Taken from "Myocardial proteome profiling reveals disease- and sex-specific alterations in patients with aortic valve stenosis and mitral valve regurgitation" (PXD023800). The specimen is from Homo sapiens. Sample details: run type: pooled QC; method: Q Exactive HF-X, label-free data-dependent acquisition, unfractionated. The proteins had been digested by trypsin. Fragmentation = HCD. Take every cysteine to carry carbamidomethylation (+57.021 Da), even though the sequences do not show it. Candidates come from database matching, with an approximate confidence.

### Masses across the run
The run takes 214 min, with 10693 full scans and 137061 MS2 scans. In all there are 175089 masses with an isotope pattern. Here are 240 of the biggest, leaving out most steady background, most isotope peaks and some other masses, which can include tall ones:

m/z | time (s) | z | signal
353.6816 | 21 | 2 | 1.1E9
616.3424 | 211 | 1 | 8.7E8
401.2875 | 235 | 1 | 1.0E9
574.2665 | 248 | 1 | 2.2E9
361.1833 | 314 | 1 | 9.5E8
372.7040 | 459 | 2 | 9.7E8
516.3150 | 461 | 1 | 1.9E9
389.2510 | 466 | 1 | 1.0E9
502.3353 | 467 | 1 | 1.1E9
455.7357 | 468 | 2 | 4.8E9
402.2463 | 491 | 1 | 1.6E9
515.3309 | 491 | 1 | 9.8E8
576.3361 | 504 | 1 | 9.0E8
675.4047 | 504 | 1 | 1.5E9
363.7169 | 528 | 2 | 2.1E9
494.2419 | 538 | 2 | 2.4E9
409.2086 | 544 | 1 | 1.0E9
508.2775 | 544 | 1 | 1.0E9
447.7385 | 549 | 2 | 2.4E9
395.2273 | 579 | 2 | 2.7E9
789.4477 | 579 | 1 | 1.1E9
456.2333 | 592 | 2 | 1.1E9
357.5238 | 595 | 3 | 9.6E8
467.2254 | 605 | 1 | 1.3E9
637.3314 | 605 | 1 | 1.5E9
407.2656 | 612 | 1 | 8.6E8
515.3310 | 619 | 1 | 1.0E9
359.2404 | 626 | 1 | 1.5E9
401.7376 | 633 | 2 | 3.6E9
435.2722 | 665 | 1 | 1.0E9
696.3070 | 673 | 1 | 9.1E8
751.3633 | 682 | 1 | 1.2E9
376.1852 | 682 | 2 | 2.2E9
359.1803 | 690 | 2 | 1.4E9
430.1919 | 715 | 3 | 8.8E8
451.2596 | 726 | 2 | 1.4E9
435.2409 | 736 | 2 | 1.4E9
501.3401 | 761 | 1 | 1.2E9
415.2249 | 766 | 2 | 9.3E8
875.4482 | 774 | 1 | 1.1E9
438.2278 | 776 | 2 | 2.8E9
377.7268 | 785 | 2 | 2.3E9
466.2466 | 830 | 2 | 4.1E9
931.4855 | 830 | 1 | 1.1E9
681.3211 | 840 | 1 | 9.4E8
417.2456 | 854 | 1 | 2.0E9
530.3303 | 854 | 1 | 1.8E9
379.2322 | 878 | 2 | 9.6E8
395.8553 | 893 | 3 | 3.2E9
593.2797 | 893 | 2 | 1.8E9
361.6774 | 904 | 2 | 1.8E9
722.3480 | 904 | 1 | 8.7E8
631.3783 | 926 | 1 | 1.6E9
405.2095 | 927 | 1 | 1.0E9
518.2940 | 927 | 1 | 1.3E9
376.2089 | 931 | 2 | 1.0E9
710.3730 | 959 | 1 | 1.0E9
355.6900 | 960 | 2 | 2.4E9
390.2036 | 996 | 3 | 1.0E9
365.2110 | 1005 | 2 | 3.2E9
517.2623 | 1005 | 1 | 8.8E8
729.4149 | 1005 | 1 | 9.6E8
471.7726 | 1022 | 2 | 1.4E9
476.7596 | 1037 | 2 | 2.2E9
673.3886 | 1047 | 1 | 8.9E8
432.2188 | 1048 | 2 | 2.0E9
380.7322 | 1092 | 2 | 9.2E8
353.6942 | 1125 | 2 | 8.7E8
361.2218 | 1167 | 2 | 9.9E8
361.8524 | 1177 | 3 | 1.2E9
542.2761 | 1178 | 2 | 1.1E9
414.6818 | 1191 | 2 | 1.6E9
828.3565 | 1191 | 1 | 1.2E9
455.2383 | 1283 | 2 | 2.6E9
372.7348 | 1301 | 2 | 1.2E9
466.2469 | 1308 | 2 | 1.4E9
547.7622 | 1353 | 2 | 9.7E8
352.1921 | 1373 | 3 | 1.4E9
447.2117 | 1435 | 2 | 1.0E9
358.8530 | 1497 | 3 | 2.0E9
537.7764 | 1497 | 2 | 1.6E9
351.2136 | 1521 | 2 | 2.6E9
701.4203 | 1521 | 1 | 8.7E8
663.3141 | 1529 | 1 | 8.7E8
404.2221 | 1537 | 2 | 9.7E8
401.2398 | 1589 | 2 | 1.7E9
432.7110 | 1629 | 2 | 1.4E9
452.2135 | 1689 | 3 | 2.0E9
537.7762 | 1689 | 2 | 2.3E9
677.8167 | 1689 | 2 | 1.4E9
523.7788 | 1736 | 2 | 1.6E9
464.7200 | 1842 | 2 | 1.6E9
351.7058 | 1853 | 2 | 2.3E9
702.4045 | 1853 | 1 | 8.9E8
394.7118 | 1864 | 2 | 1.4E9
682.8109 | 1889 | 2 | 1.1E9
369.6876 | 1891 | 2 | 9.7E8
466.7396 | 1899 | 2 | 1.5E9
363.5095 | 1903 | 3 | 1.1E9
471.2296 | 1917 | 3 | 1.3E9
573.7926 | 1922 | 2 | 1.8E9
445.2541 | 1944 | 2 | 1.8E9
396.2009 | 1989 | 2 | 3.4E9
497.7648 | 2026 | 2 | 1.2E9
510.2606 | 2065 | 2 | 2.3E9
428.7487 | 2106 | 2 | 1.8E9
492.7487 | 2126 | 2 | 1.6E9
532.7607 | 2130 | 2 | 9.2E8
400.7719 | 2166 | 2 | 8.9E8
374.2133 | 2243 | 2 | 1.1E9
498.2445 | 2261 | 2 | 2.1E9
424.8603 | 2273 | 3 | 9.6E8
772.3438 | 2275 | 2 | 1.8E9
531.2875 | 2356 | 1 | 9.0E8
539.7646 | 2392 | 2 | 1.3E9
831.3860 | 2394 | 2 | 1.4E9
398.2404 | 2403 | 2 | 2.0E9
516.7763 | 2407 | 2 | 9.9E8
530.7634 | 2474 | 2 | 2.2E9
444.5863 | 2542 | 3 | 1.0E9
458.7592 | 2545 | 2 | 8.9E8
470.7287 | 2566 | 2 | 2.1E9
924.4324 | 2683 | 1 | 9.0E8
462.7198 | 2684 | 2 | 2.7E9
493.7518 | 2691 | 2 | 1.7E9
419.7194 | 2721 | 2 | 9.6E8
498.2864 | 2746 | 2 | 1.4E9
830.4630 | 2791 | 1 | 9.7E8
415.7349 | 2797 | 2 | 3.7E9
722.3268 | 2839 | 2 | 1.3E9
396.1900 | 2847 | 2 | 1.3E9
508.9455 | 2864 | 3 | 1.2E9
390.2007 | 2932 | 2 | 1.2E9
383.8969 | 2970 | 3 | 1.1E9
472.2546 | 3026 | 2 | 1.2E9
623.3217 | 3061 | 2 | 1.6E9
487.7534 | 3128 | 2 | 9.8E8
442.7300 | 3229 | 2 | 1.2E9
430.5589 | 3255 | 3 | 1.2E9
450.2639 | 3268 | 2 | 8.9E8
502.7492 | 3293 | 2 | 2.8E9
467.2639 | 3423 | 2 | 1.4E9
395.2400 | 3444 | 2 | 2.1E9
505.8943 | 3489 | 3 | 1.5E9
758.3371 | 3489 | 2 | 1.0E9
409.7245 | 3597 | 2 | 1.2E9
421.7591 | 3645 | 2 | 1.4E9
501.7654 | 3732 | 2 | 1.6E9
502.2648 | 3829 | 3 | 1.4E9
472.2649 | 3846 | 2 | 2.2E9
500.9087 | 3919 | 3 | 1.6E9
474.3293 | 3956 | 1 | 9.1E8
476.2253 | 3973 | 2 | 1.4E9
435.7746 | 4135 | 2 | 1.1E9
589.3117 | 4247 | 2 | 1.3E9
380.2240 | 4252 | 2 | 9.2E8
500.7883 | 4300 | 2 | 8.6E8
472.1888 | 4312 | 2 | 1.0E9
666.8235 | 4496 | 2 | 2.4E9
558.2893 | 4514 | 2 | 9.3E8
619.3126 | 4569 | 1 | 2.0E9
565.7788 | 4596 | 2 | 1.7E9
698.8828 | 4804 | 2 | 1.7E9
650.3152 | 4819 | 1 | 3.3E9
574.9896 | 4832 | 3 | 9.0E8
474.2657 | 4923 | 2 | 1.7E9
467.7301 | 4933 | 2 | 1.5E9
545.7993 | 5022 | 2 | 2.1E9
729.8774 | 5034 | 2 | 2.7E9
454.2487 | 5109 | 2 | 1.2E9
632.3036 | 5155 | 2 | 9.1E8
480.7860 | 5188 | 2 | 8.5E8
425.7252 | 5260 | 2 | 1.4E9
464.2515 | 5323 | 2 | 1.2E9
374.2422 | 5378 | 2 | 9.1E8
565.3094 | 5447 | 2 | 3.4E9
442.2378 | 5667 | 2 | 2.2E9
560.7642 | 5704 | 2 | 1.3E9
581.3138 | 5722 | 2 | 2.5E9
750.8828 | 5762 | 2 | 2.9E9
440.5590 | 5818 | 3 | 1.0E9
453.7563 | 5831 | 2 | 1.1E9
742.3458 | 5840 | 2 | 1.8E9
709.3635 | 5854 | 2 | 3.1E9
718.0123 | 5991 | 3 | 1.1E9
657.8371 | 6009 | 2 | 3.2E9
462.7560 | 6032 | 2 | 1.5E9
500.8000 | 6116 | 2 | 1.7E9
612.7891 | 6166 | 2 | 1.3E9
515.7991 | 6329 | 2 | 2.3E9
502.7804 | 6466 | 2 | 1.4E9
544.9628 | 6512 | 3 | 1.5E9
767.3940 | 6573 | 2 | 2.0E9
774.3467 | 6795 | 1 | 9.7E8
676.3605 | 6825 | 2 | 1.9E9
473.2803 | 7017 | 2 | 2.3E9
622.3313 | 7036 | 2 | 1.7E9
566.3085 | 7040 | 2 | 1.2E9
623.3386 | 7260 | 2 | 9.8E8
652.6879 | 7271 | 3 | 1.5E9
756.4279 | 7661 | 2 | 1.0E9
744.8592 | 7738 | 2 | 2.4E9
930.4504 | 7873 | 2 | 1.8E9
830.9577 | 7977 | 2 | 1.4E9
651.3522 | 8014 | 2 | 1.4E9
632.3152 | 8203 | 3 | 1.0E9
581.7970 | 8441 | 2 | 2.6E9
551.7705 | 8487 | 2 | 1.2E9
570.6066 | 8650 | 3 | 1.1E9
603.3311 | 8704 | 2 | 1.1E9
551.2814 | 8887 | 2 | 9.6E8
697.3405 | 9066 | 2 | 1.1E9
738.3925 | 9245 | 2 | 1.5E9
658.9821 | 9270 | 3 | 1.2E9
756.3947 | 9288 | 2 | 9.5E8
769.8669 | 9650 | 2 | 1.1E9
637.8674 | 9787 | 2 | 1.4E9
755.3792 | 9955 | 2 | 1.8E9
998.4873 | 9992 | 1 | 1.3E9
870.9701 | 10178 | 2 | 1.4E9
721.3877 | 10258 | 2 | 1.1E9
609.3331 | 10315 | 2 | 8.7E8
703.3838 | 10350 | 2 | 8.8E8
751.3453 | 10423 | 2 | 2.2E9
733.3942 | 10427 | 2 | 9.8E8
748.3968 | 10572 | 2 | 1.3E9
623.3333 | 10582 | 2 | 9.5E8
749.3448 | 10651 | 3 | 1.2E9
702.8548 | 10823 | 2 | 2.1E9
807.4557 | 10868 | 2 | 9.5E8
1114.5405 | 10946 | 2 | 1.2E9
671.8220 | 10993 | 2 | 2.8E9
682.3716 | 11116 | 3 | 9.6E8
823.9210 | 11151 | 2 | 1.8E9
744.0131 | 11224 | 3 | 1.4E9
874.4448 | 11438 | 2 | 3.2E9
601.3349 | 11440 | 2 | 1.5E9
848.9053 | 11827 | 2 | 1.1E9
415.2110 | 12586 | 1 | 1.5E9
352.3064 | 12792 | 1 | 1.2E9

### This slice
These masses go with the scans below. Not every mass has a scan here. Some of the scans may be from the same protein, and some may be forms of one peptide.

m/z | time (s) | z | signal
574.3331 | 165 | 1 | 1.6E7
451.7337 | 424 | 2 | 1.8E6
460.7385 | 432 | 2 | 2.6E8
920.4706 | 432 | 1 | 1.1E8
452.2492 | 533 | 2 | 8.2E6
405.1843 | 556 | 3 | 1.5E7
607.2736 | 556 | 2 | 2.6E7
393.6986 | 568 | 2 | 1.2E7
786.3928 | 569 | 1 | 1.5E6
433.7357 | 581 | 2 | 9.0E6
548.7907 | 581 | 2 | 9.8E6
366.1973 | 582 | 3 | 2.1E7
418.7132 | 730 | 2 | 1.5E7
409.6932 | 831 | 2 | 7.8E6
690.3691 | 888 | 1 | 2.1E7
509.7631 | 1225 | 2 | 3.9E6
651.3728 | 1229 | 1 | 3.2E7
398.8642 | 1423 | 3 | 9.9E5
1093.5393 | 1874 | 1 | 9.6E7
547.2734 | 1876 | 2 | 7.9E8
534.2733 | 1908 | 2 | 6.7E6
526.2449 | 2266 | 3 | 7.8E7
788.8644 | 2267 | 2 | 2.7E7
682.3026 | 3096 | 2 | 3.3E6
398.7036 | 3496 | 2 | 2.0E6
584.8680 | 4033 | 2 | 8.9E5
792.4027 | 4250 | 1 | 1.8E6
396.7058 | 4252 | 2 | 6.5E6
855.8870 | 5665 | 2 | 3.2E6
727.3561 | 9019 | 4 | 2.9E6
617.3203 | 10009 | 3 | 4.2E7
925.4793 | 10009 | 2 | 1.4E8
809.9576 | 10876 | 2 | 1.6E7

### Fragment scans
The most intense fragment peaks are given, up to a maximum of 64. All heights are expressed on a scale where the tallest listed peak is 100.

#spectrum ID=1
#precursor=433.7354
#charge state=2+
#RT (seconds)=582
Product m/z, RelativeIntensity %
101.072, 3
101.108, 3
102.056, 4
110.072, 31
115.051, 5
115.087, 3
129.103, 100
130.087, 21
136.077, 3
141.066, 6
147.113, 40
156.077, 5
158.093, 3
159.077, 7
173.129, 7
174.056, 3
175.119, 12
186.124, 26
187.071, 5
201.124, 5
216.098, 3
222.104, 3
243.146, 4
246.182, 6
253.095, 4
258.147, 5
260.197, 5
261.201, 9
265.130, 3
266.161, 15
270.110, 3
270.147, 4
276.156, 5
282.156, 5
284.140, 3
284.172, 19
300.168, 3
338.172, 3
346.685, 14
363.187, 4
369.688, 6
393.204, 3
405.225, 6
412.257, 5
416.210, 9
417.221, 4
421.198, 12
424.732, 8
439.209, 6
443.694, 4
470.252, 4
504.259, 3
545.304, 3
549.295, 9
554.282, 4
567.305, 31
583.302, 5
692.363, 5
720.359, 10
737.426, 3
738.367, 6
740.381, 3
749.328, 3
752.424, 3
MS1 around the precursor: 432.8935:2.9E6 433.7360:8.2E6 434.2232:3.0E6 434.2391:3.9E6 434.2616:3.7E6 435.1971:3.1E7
Top hit: GGGKPWHK
Conf.: 0.99
Protein: Cysteine and glycine-rich protein 3 (CSRP3, P50461)
Annotated peaks:
| m/z | ion |
|---|---|
| 147.113 | y1 +K |
| 284.172 | y2 +H |
| 470.252 | y3 +W |
| 567.305 | y4 +P |
| 752.424 | y6 +GK |
| 405.225 | y7^2+ +G |
| 115.051 | b2 +GG |
| 300.168 | b4 +GK |
| 583.302 | b6 +PW |
| 720.359 | b7 +H |
| 129.103 | y1-H2O |
| 130.087 | y1-NH3 |
| 266.161 | y2-H2O |
| 549.295 | y4-H2O |
| 282.156 | b4-H2O |
| 692.363 | a7 |
| 424.732 | precursor-H2O^2+ |
| 243.146 | int GGK |
| 421.198 | int PWH |
| 101.108 | immonium K |
| 110.072 | immonium H |

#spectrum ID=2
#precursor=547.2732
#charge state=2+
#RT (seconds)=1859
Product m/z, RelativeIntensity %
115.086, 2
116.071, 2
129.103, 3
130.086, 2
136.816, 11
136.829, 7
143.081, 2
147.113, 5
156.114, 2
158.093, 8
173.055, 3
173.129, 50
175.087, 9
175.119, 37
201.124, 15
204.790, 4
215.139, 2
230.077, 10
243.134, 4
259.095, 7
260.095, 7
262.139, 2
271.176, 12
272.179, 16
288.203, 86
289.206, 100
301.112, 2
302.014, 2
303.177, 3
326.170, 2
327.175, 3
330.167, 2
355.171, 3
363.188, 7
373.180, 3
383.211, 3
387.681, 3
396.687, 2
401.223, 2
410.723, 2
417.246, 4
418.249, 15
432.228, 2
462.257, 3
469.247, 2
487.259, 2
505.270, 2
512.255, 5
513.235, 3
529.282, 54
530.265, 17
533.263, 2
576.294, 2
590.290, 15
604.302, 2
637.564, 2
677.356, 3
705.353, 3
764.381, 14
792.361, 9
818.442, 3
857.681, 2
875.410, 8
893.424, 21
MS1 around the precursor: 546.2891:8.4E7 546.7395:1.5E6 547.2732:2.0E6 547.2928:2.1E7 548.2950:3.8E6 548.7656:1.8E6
Top hit: SLESTNVTDK
Conf.: 0.99
Protein: Cysteine and glycine-rich protein 3 (CSRP3, P50461)
Annotated peaks:
| m/z | ion |
|---|---|
| 147.113 | y1 +K |
| 262.139 | y2 +D |
| 363.188 | y3 +T |
| 462.257 | y4 +V |
| 576.294 | y5 +N |
| 764.381 | y7 +ST |
| 893.424 | y8 +E |
| 201.124 | b2 +SL |
| 330.167 | b3 +E |
| 129.103 | y1-H2O |
| 130.086 | y1-NH3 |
| 875.410 | y8-H2O |
| 173.129 | a2 |

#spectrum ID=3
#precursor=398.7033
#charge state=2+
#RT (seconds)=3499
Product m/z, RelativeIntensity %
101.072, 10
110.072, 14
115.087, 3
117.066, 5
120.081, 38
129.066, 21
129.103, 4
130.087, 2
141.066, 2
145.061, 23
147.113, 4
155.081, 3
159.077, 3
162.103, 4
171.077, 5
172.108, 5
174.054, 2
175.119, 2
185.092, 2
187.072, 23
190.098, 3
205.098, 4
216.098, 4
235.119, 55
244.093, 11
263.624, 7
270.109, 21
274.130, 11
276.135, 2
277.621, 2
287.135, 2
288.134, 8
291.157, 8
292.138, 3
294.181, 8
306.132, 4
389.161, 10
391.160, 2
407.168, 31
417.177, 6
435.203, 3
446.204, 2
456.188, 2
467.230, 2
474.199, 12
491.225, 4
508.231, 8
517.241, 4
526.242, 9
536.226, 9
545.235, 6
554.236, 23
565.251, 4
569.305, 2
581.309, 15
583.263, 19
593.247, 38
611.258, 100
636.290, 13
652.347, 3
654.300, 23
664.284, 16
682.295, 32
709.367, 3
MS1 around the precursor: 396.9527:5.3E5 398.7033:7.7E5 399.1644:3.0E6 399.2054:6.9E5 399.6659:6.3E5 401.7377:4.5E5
Top hit: SGAPW(+3.99)FK
Conf.: 0.75
Protein: Nexilin (NEXN, Q0ZGT2), if the peptide is right
Annotated peaks:
| m/z | ion |
|---|---|
| 147.113 | y1 +K |
| 294.181 | y2 +F |
| 581.309 | y4 +PW(+3.99) |
| 291.157 | y4^2+ |
| 652.347 | y5 +A |
| 709.367 | y6 +G |
| 145.061 | b2 +SG |
| 216.098 | b3 +A |
| 129.103 | y1-H2O |
| 130.087 | y1-NH3 |
| 467.230 | y3-NH3 |
| 117.066 | a2 |
| 120.081 | immonium F |

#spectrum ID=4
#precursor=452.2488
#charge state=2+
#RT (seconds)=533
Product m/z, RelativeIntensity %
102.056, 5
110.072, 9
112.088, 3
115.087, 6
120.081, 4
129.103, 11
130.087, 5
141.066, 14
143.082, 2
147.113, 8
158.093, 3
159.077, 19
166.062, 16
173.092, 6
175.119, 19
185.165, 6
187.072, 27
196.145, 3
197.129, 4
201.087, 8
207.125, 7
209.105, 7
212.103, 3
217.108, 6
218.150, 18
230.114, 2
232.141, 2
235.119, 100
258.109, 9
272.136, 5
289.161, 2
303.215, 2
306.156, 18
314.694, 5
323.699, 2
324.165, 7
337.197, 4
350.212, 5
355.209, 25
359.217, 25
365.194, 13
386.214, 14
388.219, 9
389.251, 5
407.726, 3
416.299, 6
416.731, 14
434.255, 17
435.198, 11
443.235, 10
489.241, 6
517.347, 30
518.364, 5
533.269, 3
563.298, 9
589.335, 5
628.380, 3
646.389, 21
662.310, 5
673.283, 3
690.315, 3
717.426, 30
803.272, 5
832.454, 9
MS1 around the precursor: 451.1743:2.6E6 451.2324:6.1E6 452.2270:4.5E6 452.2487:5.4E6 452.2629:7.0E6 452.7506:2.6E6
Top hit: ADAETLRK
Conf.: 0.99
Protein: Annexin A5 (ANXA5, P08758)
Annotated peaks:
| m/z | ion |
|---|---|
| 147.113 | y1 +K |
| 303.215 | y2 +R |
| 416.299 | y3 +L |
| 517.347 | y4 +T |
| 646.389 | y5 +E |
| 323.699 | y5^2+ |
| 717.426 | y6 +A |
| 359.217 | y6^2+ |
| 832.454 | y7 +D |
| 416.731 | y7^2+ |
| 187.072 | b2 +AD |
| 258.109 | b3 +A |
| 129.103 | y1-H2O |
| 130.087 | y1-NH3 |
| 628.380 | y5-H2O |
| 314.694 | y5-H2O^2+ |
| 350.212 | y6-H2O^2+ |
| 407.726 | y7-H2O^2+ |
| 159.077 | a2 |
| 230.114 | a3 |
| 102.056 | immonium E |
| 112.088 | immonium R-NH3 |

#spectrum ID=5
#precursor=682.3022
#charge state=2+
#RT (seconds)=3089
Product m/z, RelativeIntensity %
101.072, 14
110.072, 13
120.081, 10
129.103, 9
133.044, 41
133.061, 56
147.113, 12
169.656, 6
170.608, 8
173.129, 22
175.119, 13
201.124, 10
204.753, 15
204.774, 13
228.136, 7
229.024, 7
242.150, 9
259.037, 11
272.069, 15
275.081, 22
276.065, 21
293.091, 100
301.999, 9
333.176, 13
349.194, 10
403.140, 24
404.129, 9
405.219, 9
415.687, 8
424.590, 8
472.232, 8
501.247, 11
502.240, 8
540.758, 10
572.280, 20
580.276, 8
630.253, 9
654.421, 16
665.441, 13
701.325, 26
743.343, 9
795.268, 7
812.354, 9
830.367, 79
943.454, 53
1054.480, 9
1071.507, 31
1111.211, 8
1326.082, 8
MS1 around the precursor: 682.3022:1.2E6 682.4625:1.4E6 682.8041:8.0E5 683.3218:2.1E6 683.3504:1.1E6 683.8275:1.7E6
Top hit: TVYHAEEIQCN
Conf.: 0.99
Protein: Cysteine and glycine-rich protein 3 (CSRP3, P50461)
Annotated peaks:
| m/z | ion |
|---|---|
| 133.061 | y1 +N |
| 293.091 | y2 +C |
| 201.124 | b2 +TV |
| 501.247 | b4 +YH |
| 572.280 | b5 +A |
| 701.325 | b6 +E |
| 830.367 | b7 +E |
| 415.687 | b7^2+ |
| 943.454 | b8 +I |
| 472.232 | b8^2+ |
| 1071.507 | b9 +Q |
| 275.081 | y2-H2O |
| 276.065 | y2-NH3 |
| 403.140 | y3-H2O |
| 404.129 | y3-NH3 |
| 812.354 | b7-H2O |
| 1054.480 | b9-NH3 |
| 173.129 | a2 |
| 242.150 | int IQ |
| 101.072 | immonium Q |
| 110.072 | immonium H |
| 133.044 | immonium C(cam) |

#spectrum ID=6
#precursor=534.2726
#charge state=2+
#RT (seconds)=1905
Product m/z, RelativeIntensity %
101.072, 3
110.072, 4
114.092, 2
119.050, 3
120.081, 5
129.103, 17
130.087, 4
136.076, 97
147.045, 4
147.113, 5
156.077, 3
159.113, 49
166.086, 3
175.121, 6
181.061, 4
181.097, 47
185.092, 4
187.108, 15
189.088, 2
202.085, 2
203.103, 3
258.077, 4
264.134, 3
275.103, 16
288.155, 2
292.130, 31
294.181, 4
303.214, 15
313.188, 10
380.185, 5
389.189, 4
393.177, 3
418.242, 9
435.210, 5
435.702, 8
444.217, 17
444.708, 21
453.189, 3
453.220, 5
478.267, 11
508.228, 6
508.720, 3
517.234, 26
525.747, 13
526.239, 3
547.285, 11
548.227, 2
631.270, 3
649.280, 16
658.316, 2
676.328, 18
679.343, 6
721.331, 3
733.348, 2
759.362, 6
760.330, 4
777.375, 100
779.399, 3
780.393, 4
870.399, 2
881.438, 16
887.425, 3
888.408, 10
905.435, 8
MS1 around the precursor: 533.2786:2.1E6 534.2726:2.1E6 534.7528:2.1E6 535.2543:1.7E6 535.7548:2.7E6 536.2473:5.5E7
Top hit: SVTTSNPSKF
Conf.: 0.80
Protein: Cysteine and glycine-rich protein 3 (CSRP3, P50461), if the peptide is right
Annotated peaks:
| m/z | ion |
|---|---|
| 166.086 | y1 +F |
| 294.181 | y2 +K |
| 478.267 | y4 +PS |
| 679.343 | y6 +SN |
| 780.393 | y7 +T |
| 881.438 | y8 +T |
| 187.108 | b2 +SV |
| 288.155 | b3 +T |
| 159.113 | a2 |
| 120.081 | immonium F |

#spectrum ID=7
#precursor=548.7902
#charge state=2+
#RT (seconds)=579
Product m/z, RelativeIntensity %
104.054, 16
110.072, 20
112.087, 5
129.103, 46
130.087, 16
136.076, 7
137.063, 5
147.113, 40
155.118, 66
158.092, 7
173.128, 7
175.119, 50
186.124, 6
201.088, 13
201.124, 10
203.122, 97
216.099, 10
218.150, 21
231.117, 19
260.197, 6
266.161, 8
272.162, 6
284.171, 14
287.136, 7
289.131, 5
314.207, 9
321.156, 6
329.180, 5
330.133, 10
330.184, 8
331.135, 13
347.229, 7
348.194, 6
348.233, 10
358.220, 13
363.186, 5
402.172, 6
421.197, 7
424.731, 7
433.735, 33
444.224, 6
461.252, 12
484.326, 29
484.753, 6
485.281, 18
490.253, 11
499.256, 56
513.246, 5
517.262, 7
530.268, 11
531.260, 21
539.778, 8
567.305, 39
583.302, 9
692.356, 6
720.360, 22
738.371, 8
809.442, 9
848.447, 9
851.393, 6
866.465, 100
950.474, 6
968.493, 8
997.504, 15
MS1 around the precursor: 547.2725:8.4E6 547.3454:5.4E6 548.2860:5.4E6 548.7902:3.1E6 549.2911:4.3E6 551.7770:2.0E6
Against scan 1, the neutral mass is about 230.11 Da heavier. The two peak together, so the shorter may have broken off the longer in the ion source. The peaks in common include that scan's y1, y2 and y4. Shifted by that mass: scan 1's b7 to 950.474 (b9 here).
Top hit: VMGGGKPWHK
Conf.: 0.99
Protein: Cysteine and glycine-rich protein 3 (CSRP3, P50461)
Annotated peaks:
| m/z | ion |
|---|---|
| 147.113 | y1 +K |
| 284.171 | y2 +H |
| 567.305 | y4 +PW |
| 809.442 | y7 +GGK |
| 866.465 | y8 +G |
| 433.735 | y8^2+ |
| 997.504 | y9 +M |
| 499.256 | y9^2+ |
| 231.117 | b2 +VM |
| 950.474 | b9 |
| 129.103 | y1-H2O |
| 130.087 | y1-NH3 |
| 266.161 | y2-H2O |
| 513.246 | b6-NH3 |
| 203.122 | a2 |
| 186.124 | int GK |
| 421.197 | int PWH |
| 104.054 | immonium M |
| 110.072 | immonium H |

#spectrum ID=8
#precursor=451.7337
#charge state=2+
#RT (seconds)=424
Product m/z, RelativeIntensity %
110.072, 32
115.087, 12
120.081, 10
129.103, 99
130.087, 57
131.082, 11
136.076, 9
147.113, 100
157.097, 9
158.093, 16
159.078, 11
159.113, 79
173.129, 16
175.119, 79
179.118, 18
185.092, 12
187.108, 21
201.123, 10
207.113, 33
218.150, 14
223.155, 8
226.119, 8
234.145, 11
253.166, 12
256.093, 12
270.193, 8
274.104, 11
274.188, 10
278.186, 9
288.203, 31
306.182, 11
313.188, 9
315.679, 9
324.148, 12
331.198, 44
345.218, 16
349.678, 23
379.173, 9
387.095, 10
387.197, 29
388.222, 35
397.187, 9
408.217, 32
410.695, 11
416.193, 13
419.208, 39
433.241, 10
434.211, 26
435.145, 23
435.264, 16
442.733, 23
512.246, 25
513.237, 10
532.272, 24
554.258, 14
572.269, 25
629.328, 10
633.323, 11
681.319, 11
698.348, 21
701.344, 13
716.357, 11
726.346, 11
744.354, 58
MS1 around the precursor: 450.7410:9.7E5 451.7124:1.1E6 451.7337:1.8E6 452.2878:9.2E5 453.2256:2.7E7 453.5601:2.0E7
Top hit: SVT(-18.01)TSNPSK
Conf.: 0.85
Alternative assignments: SVTT(-18.01)SNPSK (prob. 0.05)
Too few site-determining ions to place the modification firmly.
Protein: Cysteine and glycine-rich protein 3 (CSRP3, P50461)
Annotated peaks (best match):
| m/z | ion |
|---|---|
| 147.113 | y1 +K |
| 234.145 | y2 +S |
| 331.198 | y3 +P |
| 532.272 | y5 +SN |
| 633.323 | y6 +T |
| 716.357 | y7 +T(-18.01) |
| 408.217 | y8^2+ +V |
| 187.108 | b2 +SV |
| 572.269 | b6 |
| 129.103 | y1-H2O |
| 130.087 | y1-NH3 |
| 313.188 | y3-H2O |
| 698.348 | y7-H2O |
| 349.678 | y7-H2O^2+ |
| 554.258 | b6-H2O |
| 159.113 | a2 |

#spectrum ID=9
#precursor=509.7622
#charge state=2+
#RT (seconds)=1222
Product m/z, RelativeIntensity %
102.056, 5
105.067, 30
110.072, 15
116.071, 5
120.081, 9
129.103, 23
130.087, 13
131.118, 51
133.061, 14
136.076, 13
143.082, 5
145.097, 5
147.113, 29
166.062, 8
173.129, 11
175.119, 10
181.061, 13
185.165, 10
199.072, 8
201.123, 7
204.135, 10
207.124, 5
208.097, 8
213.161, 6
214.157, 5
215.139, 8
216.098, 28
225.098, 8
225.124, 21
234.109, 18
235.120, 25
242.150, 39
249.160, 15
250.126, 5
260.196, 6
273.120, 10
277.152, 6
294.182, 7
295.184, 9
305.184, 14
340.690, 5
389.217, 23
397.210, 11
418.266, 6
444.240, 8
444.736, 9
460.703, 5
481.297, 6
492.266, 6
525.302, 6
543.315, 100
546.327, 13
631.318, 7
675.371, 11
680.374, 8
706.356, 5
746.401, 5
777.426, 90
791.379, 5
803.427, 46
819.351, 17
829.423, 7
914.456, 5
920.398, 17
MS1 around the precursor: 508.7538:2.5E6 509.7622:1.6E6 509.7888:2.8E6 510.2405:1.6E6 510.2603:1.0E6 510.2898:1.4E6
Top hit: SQGAEGALTGK
Conf.: 0.99
Protein: Nuclease EXOG, mitochondrial (EXOG, Q9Y2C4)
Annotated peaks:
| m/z | ion |
|---|---|
| 147.113 | y1 +K |
| 204.135 | y2 +G |
| 305.184 | y3 +T |
| 418.266 | y4 +L |
| 546.327 | y6 +GA |
| 675.371 | y7 +E |
| 746.401 | y8 +A |
| 803.427 | y9 +G |
| 216.098 | b2 +SQ |
| 273.120 | b3 +G |
| 129.103 | y1-H2O |
| 130.087 | y1-NH3 |
| 914.456 | y10-NH3 |
| 199.072 | b2-NH3 |
| 242.150 | int GAL |
| 102.056 | immonium E |

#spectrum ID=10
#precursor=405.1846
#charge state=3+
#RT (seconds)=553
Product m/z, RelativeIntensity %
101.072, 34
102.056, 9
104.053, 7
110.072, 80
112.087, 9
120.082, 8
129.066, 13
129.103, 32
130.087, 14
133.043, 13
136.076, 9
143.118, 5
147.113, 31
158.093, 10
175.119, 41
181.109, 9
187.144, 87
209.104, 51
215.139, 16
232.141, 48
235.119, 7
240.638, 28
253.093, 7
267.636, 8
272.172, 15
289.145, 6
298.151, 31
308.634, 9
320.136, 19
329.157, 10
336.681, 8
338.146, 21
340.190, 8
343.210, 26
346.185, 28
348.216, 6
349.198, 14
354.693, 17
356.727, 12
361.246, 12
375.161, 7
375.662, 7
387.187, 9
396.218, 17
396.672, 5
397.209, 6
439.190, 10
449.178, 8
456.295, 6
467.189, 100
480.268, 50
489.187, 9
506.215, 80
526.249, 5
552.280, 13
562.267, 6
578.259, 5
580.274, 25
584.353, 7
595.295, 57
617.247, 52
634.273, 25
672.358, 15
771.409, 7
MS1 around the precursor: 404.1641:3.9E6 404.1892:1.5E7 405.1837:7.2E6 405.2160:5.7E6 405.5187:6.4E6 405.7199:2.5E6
Top hit: HAEEIQCNGR
Conf.: 0.99
Protein: Cysteine and glycine-rich protein 3 (CSRP3, P50461)
Annotated peaks:
| m/z | ion |
|---|---|
| 175.119 | y1 +R |
| 232.141 | y2 +G |
| 346.185 | y3 +N |
| 506.215 | y4 +C |
| 634.273 | y5 +Q |
| 209.104 | b2 +HA |
| 338.146 | b3 +E |
| 467.189 | b4 +E |
| 580.274 | b5 +I |
| 158.093 | y1-NH3 |
| 329.157 | y3-NH3 |
| 489.187 | y4-NH3 |
| 617.247 | y5-NH3 |
| 320.136 | b3-H2O |
| 449.178 | b4-H2O |
| 562.267 | b5-H2O |
| 181.109 | a2 |
| 552.280 | a5 |
| 101.072 | immonium Q |
| 102.056 | immonium E |
| 110.072 | immonium H |
| 112.087 | immonium R-NH3 |
| 133.043 | immonium C(cam) |

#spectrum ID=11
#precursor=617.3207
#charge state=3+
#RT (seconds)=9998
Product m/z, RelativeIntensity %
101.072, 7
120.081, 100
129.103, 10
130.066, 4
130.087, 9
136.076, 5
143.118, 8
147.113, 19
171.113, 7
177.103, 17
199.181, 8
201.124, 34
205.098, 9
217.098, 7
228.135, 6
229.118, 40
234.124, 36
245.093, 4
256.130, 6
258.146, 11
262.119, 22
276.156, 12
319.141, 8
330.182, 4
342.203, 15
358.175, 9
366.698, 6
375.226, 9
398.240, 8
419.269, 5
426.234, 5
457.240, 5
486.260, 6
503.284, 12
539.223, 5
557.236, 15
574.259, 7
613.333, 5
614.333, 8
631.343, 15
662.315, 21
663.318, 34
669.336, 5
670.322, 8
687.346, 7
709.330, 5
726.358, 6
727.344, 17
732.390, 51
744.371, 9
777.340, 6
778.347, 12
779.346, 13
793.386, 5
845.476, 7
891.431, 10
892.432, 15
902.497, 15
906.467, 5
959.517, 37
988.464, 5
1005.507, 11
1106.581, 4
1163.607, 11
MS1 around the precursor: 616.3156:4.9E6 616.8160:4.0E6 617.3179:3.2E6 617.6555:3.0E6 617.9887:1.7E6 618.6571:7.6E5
Top hit: NFGPTGIGFGGLTQQVEK
Conf.: 0.99
Protein: Cysteine and glycine-rich protein 3 (CSRP3, P50461)
Annotated peaks:
| m/z | ion |
|---|---|
| 147.113 | y1 +K |
| 276.156 | y2 +E |
| 375.226 | y3 +V |
| 503.284 | y4 +Q |
| 631.343 | y5 +Q |
| 732.390 | y6 +T |
| 366.698 | y6^2+ |
| 845.476 | y7 +L |
| 902.497 | y8 +G |
| 959.517 | y9 +G |
| 1106.581 | y10 +F |
| 1163.607 | y11 +G |
| 262.119 | b2 +NF |
| 319.141 | b3 +G |
| 574.259 | b6 +PTG |
| 687.346 | b7 +I |
| 744.371 | b8 +G |
| 891.431 | b9 +F |
| 129.103 | y1-H2O |
| 130.087 | y1-NH3 |
| 258.146 | y2-H2O |
| 130.066 | y2-NH3^2+ |
| 486.260 | y4-NH3 |
| 613.333 | y5-H2O |
| 245.093 | b2-NH3 |
| 557.236 | b6-NH3 |
| 669.336 | b7-H2O |
| 670.322 | b7-NH3 |
| 726.358 | b8-H2O |
| 727.344 | b8-NH3 |
| 988.464 | b11-NH3 |
| 234.124 | a2 |
| 143.118 | int GI-CO |
| 171.113 | int GI |
| 177.103 | int FG-CO |
| 201.124 | int VE-CO |
| 205.098 | int FG |
| 228.135 | int QV |
| 229.118 | int VE |
| 256.130 | int GPT |
| 358.175 | int TQQ |
| 426.234 | int PTGIG |
| 457.240 | int TQQV |
| 101.072 | immonium Q |
| 120.081 | immonium F |

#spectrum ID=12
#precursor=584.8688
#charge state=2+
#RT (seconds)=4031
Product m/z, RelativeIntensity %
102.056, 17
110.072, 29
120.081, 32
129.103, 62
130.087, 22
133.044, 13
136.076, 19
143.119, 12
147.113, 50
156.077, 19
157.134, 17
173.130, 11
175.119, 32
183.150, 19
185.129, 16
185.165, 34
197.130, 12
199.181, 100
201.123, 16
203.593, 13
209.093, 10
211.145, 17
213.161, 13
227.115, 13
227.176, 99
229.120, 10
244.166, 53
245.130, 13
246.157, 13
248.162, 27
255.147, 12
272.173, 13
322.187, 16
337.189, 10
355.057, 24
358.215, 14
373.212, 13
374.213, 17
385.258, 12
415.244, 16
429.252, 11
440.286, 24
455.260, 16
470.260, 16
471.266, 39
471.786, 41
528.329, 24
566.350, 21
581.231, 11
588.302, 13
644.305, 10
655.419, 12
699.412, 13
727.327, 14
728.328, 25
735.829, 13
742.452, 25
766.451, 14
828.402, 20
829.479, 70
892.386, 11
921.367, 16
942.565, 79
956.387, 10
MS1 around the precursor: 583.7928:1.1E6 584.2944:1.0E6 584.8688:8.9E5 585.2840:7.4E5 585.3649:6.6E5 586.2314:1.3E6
Top hit: ILLSSSKPVPK
Conf.: 0.99
Protein: Nexilin (NEXN, Q0ZGT2)
Annotated peaks:
| m/z | ion |
|---|---|
| 147.113 | y1 +K |
| 244.166 | y2 +P |
| 440.286 | y4 +PV |
| 655.419 | y6 +SK |
| 742.452 | y7 +S |
| 829.479 | y8 +S |
| 415.244 | y8^2+ |
| 942.565 | y9 +L |
| 471.786 | y9^2+ |
| 528.329 | y10^2+ +L |
| 227.176 | b2 +IL |
| 129.103 | y1-H2O |
| 130.087 | y1-NH3 |
| 199.181 | a2 |
| 173.130 | int LS-CO |
| 197.130 | int PV |
| 201.123 | int LS |

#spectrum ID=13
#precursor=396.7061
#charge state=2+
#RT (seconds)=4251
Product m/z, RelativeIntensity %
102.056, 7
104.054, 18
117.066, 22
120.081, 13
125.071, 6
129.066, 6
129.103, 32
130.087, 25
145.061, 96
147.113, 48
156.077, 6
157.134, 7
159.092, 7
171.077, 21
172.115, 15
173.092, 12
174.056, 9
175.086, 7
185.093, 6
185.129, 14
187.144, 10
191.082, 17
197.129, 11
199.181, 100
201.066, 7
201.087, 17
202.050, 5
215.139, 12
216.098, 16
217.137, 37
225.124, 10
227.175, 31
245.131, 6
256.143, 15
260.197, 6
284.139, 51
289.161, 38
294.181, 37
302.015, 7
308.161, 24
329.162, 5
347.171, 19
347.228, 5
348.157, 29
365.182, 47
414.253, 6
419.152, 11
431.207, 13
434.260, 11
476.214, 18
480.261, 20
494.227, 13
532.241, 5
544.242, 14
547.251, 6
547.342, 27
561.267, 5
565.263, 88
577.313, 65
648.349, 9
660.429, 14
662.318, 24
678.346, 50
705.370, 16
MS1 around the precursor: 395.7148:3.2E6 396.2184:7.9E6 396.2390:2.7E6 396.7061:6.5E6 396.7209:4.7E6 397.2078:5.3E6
Top hit: SGAPWFK
Conf.: 0.99
Protein: Nexilin (NEXN, Q0ZGT2)
Annotated peaks:
| m/z | ion |
|---|---|
| 147.113 | y1 +K |
| 294.181 | y2 +F |
| 480.261 | y3 +W |
| 577.313 | y4 +P |
| 289.161 | y4^2+ |
| 648.349 | y5 +A |
| 705.370 | y6 +G |
| 145.061 | b2 +SG |
| 216.098 | b3 +A |
| 129.103 | y1-H2O |
| 130.087 | y1-NH3 |
| 117.066 | a2 |
| 431.207 | int PWF |
| 120.081 | immonium F |
| 159.092 | immonium W |
Probably mixed in: MLISSIK [z=2] - b2 245.131, y2 260.197, y3 347.228, y4 434.260, y5 547.342, y6 660.429

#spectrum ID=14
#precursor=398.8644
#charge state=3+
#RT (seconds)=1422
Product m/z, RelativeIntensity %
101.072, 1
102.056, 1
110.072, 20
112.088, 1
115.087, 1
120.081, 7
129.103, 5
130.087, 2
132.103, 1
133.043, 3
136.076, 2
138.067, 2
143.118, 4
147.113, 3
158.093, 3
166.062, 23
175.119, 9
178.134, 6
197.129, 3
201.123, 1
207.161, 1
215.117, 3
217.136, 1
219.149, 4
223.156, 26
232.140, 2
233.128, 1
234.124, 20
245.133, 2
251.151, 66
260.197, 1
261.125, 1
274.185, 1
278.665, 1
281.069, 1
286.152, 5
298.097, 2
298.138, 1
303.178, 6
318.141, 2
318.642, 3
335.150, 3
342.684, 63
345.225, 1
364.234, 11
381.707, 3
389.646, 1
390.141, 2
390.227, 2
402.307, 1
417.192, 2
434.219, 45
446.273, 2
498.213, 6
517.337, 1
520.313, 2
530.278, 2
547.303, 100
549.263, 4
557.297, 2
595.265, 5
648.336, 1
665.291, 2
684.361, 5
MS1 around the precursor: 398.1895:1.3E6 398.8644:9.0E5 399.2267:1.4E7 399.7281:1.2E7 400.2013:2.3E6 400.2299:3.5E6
Top hit: IKPTCPYCR
Conf.: 0.55
Alternative assignments: VDGM(+15.99)DILCVR picked at isotope +1 (prob. 0.05)
The fragments do not clearly separate these candidates.
Protein: Glutaredoxin-1 (GLRX, P35754), if the peptide is right
Annotated peaks (best match):
| m/z | ion |
|---|---|
| 175.119 | y1 +R |
| 335.150 | y2 +C |
| 498.213 | y3 +Y |
| 595.265 | y4 +P |
| 298.138 | y4^2+ |
| 158.093 | y1-NH3 |
| 112.088 | immonium R-NH3 |
| 133.043 | immonium C(cam) |
| 136.076 | immonium Y |

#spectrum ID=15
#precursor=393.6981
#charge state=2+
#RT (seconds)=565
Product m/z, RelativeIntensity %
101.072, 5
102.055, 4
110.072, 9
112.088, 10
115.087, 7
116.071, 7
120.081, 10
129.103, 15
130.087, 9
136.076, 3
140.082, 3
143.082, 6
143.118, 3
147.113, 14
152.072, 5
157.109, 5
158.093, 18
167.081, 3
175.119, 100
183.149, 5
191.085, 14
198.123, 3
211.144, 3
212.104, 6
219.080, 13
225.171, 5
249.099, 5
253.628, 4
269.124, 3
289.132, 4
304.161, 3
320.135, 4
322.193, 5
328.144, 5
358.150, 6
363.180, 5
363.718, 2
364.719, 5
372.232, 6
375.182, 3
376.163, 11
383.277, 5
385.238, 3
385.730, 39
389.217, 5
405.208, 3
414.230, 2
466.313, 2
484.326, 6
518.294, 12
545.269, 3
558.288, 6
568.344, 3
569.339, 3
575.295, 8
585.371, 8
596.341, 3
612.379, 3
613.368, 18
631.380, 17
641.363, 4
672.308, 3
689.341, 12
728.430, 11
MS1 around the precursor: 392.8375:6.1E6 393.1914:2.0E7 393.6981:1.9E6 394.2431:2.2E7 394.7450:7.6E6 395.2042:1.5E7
Top hit: PNWGGGAK
Conf.: 0.90
Protein: Cysteine and glycine-rich protein 3 (CSRP3, P50461)
Annotated peaks:
| m/z | ion |
|---|---|
| 147.113 | y1 +K |
| 389.217 | y5 |
| 575.295 | y6 +W |
| 689.341 | y7 +N |
| 212.104 | b2 +PN |
| 129.103 | y1-H2O |
| 130.087 | y1-NH3 |
| 672.308 | y7-NH3 |

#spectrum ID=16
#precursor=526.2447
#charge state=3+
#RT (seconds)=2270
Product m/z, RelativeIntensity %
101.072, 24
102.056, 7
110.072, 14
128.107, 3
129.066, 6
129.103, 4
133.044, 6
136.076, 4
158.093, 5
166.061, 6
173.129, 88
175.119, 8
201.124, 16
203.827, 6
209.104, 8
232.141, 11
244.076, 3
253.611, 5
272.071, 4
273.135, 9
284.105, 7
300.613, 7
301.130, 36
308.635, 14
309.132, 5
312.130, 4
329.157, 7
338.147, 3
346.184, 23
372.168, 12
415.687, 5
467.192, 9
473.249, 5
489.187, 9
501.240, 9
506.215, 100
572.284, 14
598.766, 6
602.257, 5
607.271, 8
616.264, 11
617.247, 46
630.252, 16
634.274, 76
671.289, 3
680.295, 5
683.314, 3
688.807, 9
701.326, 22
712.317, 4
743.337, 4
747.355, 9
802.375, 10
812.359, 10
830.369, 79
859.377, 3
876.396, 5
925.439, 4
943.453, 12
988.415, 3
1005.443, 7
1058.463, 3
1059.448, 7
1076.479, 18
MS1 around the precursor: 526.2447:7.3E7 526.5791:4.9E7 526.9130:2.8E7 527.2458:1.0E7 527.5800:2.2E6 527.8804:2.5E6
Against scan 5, the neutral mass is about 213.12 Da heavier. Recurring here: scan 5's b2, b5, b6, b7, b7^2+ and b8. Shifted by that mass: that scan's y1 to 346.184 (y3 here), y2 to 506.215 (y4 here).
Top hit: TVYHAEEIQCNGR
Conf.: 0.99
Protein: Cysteine and glycine-rich protein 3 (CSRP3, P50461)
Annotated peaks:
| m/z | ion |
|---|---|
| 175.119 | y1 +R |
| 232.141 | y2 +G |
| 346.184 | y3 +N |
| 506.215 | y4 +C |
| 253.611 | y4^2+ |
| 634.274 | y5 +Q |
| 747.355 | y6 +I |
| 876.396 | y7 +E |
| 1005.443 | y8 +E |
| 1076.479 | y9 +A |
| 607.271 | y10^2+ +H |
| 688.807 | y11^2+ +Y |
| 201.124 | b2 +TV |
| 572.284 | b5 +YHA |
| 701.326 | b6 +E |
| 830.369 | b7 +E |
| 415.687 | b7^2+ |
| 943.453 | b8 +I |
| 158.093 | y1-NH3 |
| 329.157 | y3-NH3 |
| 489.187 | y4-NH3 |
| 617.247 | y5-NH3 |
| 859.377 | y7-NH3 |
| 988.415 | y8-NH3 |
| 1058.463 | y9-H2O |
| 1059.448 | y9-NH3 |
| 598.766 | y10-NH3^2+ |
| 680.295 | y11-NH3^2+ |
| 683.314 | b6-H2O |
| 812.359 | b7-H2O |
| 925.439 | b8-H2O |
| 173.129 | a2 |
| 802.375 | a7 |
| 209.104 | int HA |
| 273.135 | int YH-CO |
| 301.130 | int YH |
| 338.147 | int HAE |
| 372.168 | int YHA |
| 467.192 | int HAEE |
| 101.072 | immonium Q |
| 102.056 | immonium E |
| 110.072 | immonium H |
| 133.044 | immonium C(cam) |
| 136.076 | immonium Y |

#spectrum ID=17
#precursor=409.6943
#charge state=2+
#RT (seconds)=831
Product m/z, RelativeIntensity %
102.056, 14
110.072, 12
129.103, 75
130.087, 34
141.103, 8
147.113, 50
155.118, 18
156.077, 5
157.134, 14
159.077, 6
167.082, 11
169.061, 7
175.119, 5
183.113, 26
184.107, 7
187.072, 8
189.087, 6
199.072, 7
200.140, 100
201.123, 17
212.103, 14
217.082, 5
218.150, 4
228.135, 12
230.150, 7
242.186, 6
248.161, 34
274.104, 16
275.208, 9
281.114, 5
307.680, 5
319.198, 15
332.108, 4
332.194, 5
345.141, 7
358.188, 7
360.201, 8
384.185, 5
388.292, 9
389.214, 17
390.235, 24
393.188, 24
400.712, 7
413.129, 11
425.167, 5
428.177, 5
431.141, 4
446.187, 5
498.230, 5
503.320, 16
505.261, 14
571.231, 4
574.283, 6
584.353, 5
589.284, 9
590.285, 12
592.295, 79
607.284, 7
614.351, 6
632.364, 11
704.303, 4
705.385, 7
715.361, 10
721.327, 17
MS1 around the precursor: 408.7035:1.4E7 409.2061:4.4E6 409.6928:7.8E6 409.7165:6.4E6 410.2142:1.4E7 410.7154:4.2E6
Relative to scan 15, the neutral mass is about 31.99 Da heavier. The peaks in common include that scan's b2, y1 and y5. Shifted by that mass: scan 15's y6 to 607.284, y7 to 721.327.
Top hit: PNW(+31.99)GGGAK
Conf.: 0.90
Protein: Cysteine and glycine-rich protein 3 (CSRP3, P50461)
Annotated peaks:
| m/z | ion |
|---|---|
| 147.113 | y1 +K |
| 218.150 | y2 +A |
| 332.194 | y4 +GG |
| 389.214 | y5 +G |
| 607.284 | y6 +W(+31.99) |
| 721.327 | y7 +N |
| 212.103 | b2 +PN |
| 129.103 | y1-H2O |
| 130.087 | y1-NH3 |
| 200.140 | y2-H2O |
| 201.123 | y2-NH3 |
| 704.303 | y7-NH3 |
| 184.107 | a2 |

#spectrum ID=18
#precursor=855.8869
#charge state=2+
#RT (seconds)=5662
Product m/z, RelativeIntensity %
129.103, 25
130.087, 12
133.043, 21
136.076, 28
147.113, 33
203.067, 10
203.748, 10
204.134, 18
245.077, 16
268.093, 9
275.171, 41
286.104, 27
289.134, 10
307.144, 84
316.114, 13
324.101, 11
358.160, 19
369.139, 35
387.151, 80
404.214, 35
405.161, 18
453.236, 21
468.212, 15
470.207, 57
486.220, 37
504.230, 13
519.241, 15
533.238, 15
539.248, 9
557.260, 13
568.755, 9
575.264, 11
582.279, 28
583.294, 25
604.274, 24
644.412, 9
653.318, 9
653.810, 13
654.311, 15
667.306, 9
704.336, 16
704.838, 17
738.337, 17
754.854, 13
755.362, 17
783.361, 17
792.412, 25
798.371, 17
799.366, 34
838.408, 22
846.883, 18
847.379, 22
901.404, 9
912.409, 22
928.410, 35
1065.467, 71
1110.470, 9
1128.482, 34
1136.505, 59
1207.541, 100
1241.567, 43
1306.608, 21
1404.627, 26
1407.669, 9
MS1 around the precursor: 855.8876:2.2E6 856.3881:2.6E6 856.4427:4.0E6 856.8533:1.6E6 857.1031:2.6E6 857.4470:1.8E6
Top hit: DSTTVAAHESEIYCK
Conf.: 0.99
Protein: Cysteine and glycine-rich protein 3 (CSRP3, P50461)
Annotated peaks:
| m/z | ion |
|---|---|
| 147.113 | y1 +K |
| 307.144 | y2 +C |
| 470.207 | y3 +Y |
| 583.294 | y4 +I |
| 799.366 | y6 +SE |
| 928.410 | y7 +E |
| 1065.467 | y8 +H |
| 533.238 | y8^2+ |
| 1136.505 | y9 +A |
| 568.755 | y9^2+ |
| 1207.541 | y10 +A |
| 604.274 | y10^2+ |
| 1306.608 | y11 +V |
| 653.810 | y11^2+ |
| 1407.669 | y12 +T |
| 704.336 | y12^2+ |
| 754.854 | y13^2+ +T |
| 798.371 | y14^2+ +S |
| 203.067 | b2 +DS |
| 405.161 | b4 +TT |
| 504.230 | b5 +V |
| 575.264 | b6 +A |
| 783.361 | b8 +AH |
| 912.409 | b9 +E |
| 1128.482 | b11 +SE |
| 1241.567 | b12 +I |
| 1404.627 | b13 +Y |
| 129.103 | y1-H2O |
| 130.087 | y1-NH3 |
| 289.134 | y2-H2O |
| 286.104 | b3-H2O |
| 387.151 | b4-H2O |
| 486.220 | b5-H2O |
| 557.260 | b6-H2O |
| 1110.470 | b11-H2O |
| 846.883 | precursor-H2O^2+ |
| 847.379 | precursor-NH3^2+ |
| 324.101 | int YC |
| 133.043 | immonium C(cam) |
| 136.076 | immonium Y |
| 654.311 | y11^2+ isotope |
| 704.838 | y12^2+ isotope |
| 755.362 | y13^2+ isotope |

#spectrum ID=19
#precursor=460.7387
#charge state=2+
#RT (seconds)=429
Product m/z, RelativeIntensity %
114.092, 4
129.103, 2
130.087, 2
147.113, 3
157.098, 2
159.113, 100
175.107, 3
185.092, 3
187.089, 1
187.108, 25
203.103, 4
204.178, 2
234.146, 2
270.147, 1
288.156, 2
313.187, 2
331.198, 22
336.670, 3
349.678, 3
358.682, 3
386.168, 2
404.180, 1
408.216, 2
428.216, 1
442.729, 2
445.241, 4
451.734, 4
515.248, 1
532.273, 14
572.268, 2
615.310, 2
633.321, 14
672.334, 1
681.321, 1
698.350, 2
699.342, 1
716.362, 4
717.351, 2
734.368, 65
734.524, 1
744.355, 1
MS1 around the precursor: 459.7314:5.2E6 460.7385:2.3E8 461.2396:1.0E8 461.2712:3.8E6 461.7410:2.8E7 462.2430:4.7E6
Compared with scan 8, this peptide measures about 18.01 Da heavier. The peaks in common include scan 8's b2, y1, y2, y3, y5 and y6. Shifted by that mass: scan 8's y7 to 734.368.
Top hit: SVTTSNPSK
Conf.: 0.99
Protein: Cysteine and glycine-rich protein 3 (CSRP3, P50461)
Annotated peaks:
| m/z | ion |
|---|---|
| 147.113 | y1 +K |
| 234.146 | y2 +S |
| 331.198 | y3 +P |
| 445.241 | y4 +N |
| 532.273 | y5 +S |
| 633.321 | y6 +T |
| 734.368 | y7 +T |
| 187.108 | b2 +SV |
| 288.156 | b3 +T |
| 129.103 | y1-H2O |
| 130.087 | y1-NH3 |
| 313.187 | y3-H2O |
| 428.216 | y4-NH3 |
| 515.248 | y5-NH3 |
| 615.310 | y6-H2O |
| 716.362 | y7-H2O |
| 358.682 | y7-H2O^2+ |
| 408.216 | y8-H2O^2+ |
| 270.147 | b3-H2O |
| 572.268 | b6-H2O |
| 159.113 | a2 |
| 451.734 | precursor-H2O^2+ |
| 157.098 | int PS-CO |
| 175.107 | int TT-CO |
| 185.092 | int PS |
| 203.103 | int TT |
| 386.168 | int SNPS |
| 404.180 | int TTSN |

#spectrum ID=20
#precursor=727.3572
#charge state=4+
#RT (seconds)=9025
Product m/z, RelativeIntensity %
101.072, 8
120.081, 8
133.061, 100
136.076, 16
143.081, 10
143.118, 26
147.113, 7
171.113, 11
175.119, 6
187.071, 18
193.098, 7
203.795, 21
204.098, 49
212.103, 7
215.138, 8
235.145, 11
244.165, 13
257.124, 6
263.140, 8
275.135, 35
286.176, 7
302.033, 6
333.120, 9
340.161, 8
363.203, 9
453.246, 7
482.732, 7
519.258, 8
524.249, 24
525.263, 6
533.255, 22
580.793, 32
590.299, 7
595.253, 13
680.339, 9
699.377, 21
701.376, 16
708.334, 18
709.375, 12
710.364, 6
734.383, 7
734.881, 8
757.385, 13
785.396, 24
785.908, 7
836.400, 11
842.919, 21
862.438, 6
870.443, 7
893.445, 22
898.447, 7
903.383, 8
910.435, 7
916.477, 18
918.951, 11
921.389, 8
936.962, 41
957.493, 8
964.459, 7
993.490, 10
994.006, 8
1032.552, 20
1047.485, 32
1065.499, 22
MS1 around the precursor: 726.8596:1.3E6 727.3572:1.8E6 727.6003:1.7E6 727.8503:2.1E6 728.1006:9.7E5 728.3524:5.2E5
Top hit: GIGYGQGAGCLSTDTGEHLGLQFQQSPK
Conf.: 0.90
Protein: Cysteine and glycine-rich protein 3 (CSRP3, P50461)
Annotated peaks:
| m/z | ion |
|---|---|
| 147.113 | y1 +K |
| 244.165 | y2 +P |
| 734.383 | y6 |
| 862.438 | y7 +Q |
| 1032.552 | y9 +GL |
| 734.881 | y13^2+ |
| 785.396 | y14^2+ +T |
| 842.919 | y15^2+ +D |
| 893.445 | y16^2+ +T |
| 936.962 | y17^2+ +S |
| 993.490 | y18^2+ +L |
| 171.113 | b2 +GI |
| 921.389 | b10 |
| 903.383 | b10-H2O |
| 143.118 | a2 |
| 257.124 | int QGA |
| 101.072 | immonium Q |
| 120.081 | immonium F |
| 136.076 | immonium Y |

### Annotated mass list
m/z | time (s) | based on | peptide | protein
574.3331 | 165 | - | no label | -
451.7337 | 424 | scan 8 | SVT(-18.01)TSNPSK (site uncertain) | CSRP3
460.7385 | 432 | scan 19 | SVTTSNPSK | CSRP3
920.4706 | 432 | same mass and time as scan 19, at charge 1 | SVTTSNPSK | CSRP3
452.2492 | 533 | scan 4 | ADAETLRK | ANXA5
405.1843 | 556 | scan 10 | HAEEIQCNGR | CSRP3
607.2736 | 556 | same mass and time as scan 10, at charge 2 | HAEEIQCNGR | CSRP3
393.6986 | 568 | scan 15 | PNWGGGAK | CSRP3
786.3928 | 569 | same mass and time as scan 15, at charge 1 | PNWGGGAK | CSRP3
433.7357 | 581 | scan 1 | GGGKPWHK | CSRP3
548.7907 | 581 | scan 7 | VMGGGKPWHK | CSRP3
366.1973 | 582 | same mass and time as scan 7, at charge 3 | VMGGGKPWHK | CSRP3
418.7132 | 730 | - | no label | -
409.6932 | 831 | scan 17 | PNW(+31.99)GGGAK | CSRP3
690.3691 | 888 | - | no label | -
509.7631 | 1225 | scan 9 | SQGAEGALTGK | EXOG
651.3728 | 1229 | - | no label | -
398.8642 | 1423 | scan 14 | IKPTCPYCR (uncertain) | GLRX, if the peptide is right
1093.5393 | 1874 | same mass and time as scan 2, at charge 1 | SLESTNVTDK | CSRP3
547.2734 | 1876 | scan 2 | SLESTNVTDK | CSRP3
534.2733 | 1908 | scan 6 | SVTTSNPSKF (uncertain) | CSRP3, if the peptide is right
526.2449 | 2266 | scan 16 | TVYHAEEIQCNGR | CSRP3
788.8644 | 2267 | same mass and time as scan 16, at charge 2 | TVYHAEEIQCNGR | CSRP3
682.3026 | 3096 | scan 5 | TVYHAEEIQCN | CSRP3
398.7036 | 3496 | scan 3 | SGAPW(+3.99)FK (uncertain) | NEXN, if the peptide is right
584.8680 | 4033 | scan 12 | ILLSSSKPVPK | NEXN
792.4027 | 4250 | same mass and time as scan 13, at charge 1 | SGAPWFK | NEXN
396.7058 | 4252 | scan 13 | SGAPWFK | NEXN
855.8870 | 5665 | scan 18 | DSTTVAAHESEIYCK | CSRP3
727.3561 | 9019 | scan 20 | GIGYGQGAGCLSTDTGEHLGLQFQQSPK | CSRP3
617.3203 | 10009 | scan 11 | NFGPTGIGFGGLTQQVEK | CSRP3
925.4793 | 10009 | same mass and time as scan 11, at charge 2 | NFGPTGIGFGGLTQQVEK | CSRP3
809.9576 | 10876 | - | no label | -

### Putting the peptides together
- Scans 1, 2, 5, 7, 8, 10, 11, 15, 16, 17, 18, 19 and 20: 11 peptides of Cysteine and glycine-rich protein 3 (CSRP3, P50461). These scans cover residues 2-9, 16-28, 45-59, 70-97, 101-109, 133-142, 153-162 and 175-192 of its 194 residues. Scan 6 may belong here too.
- Scans 12 and 13: 2 peptides of Nexilin (NEXN, Q0ZGT2). These scans cover residues 10-20 and 579-585 of its 675 residues. Scan 3 may belong here too.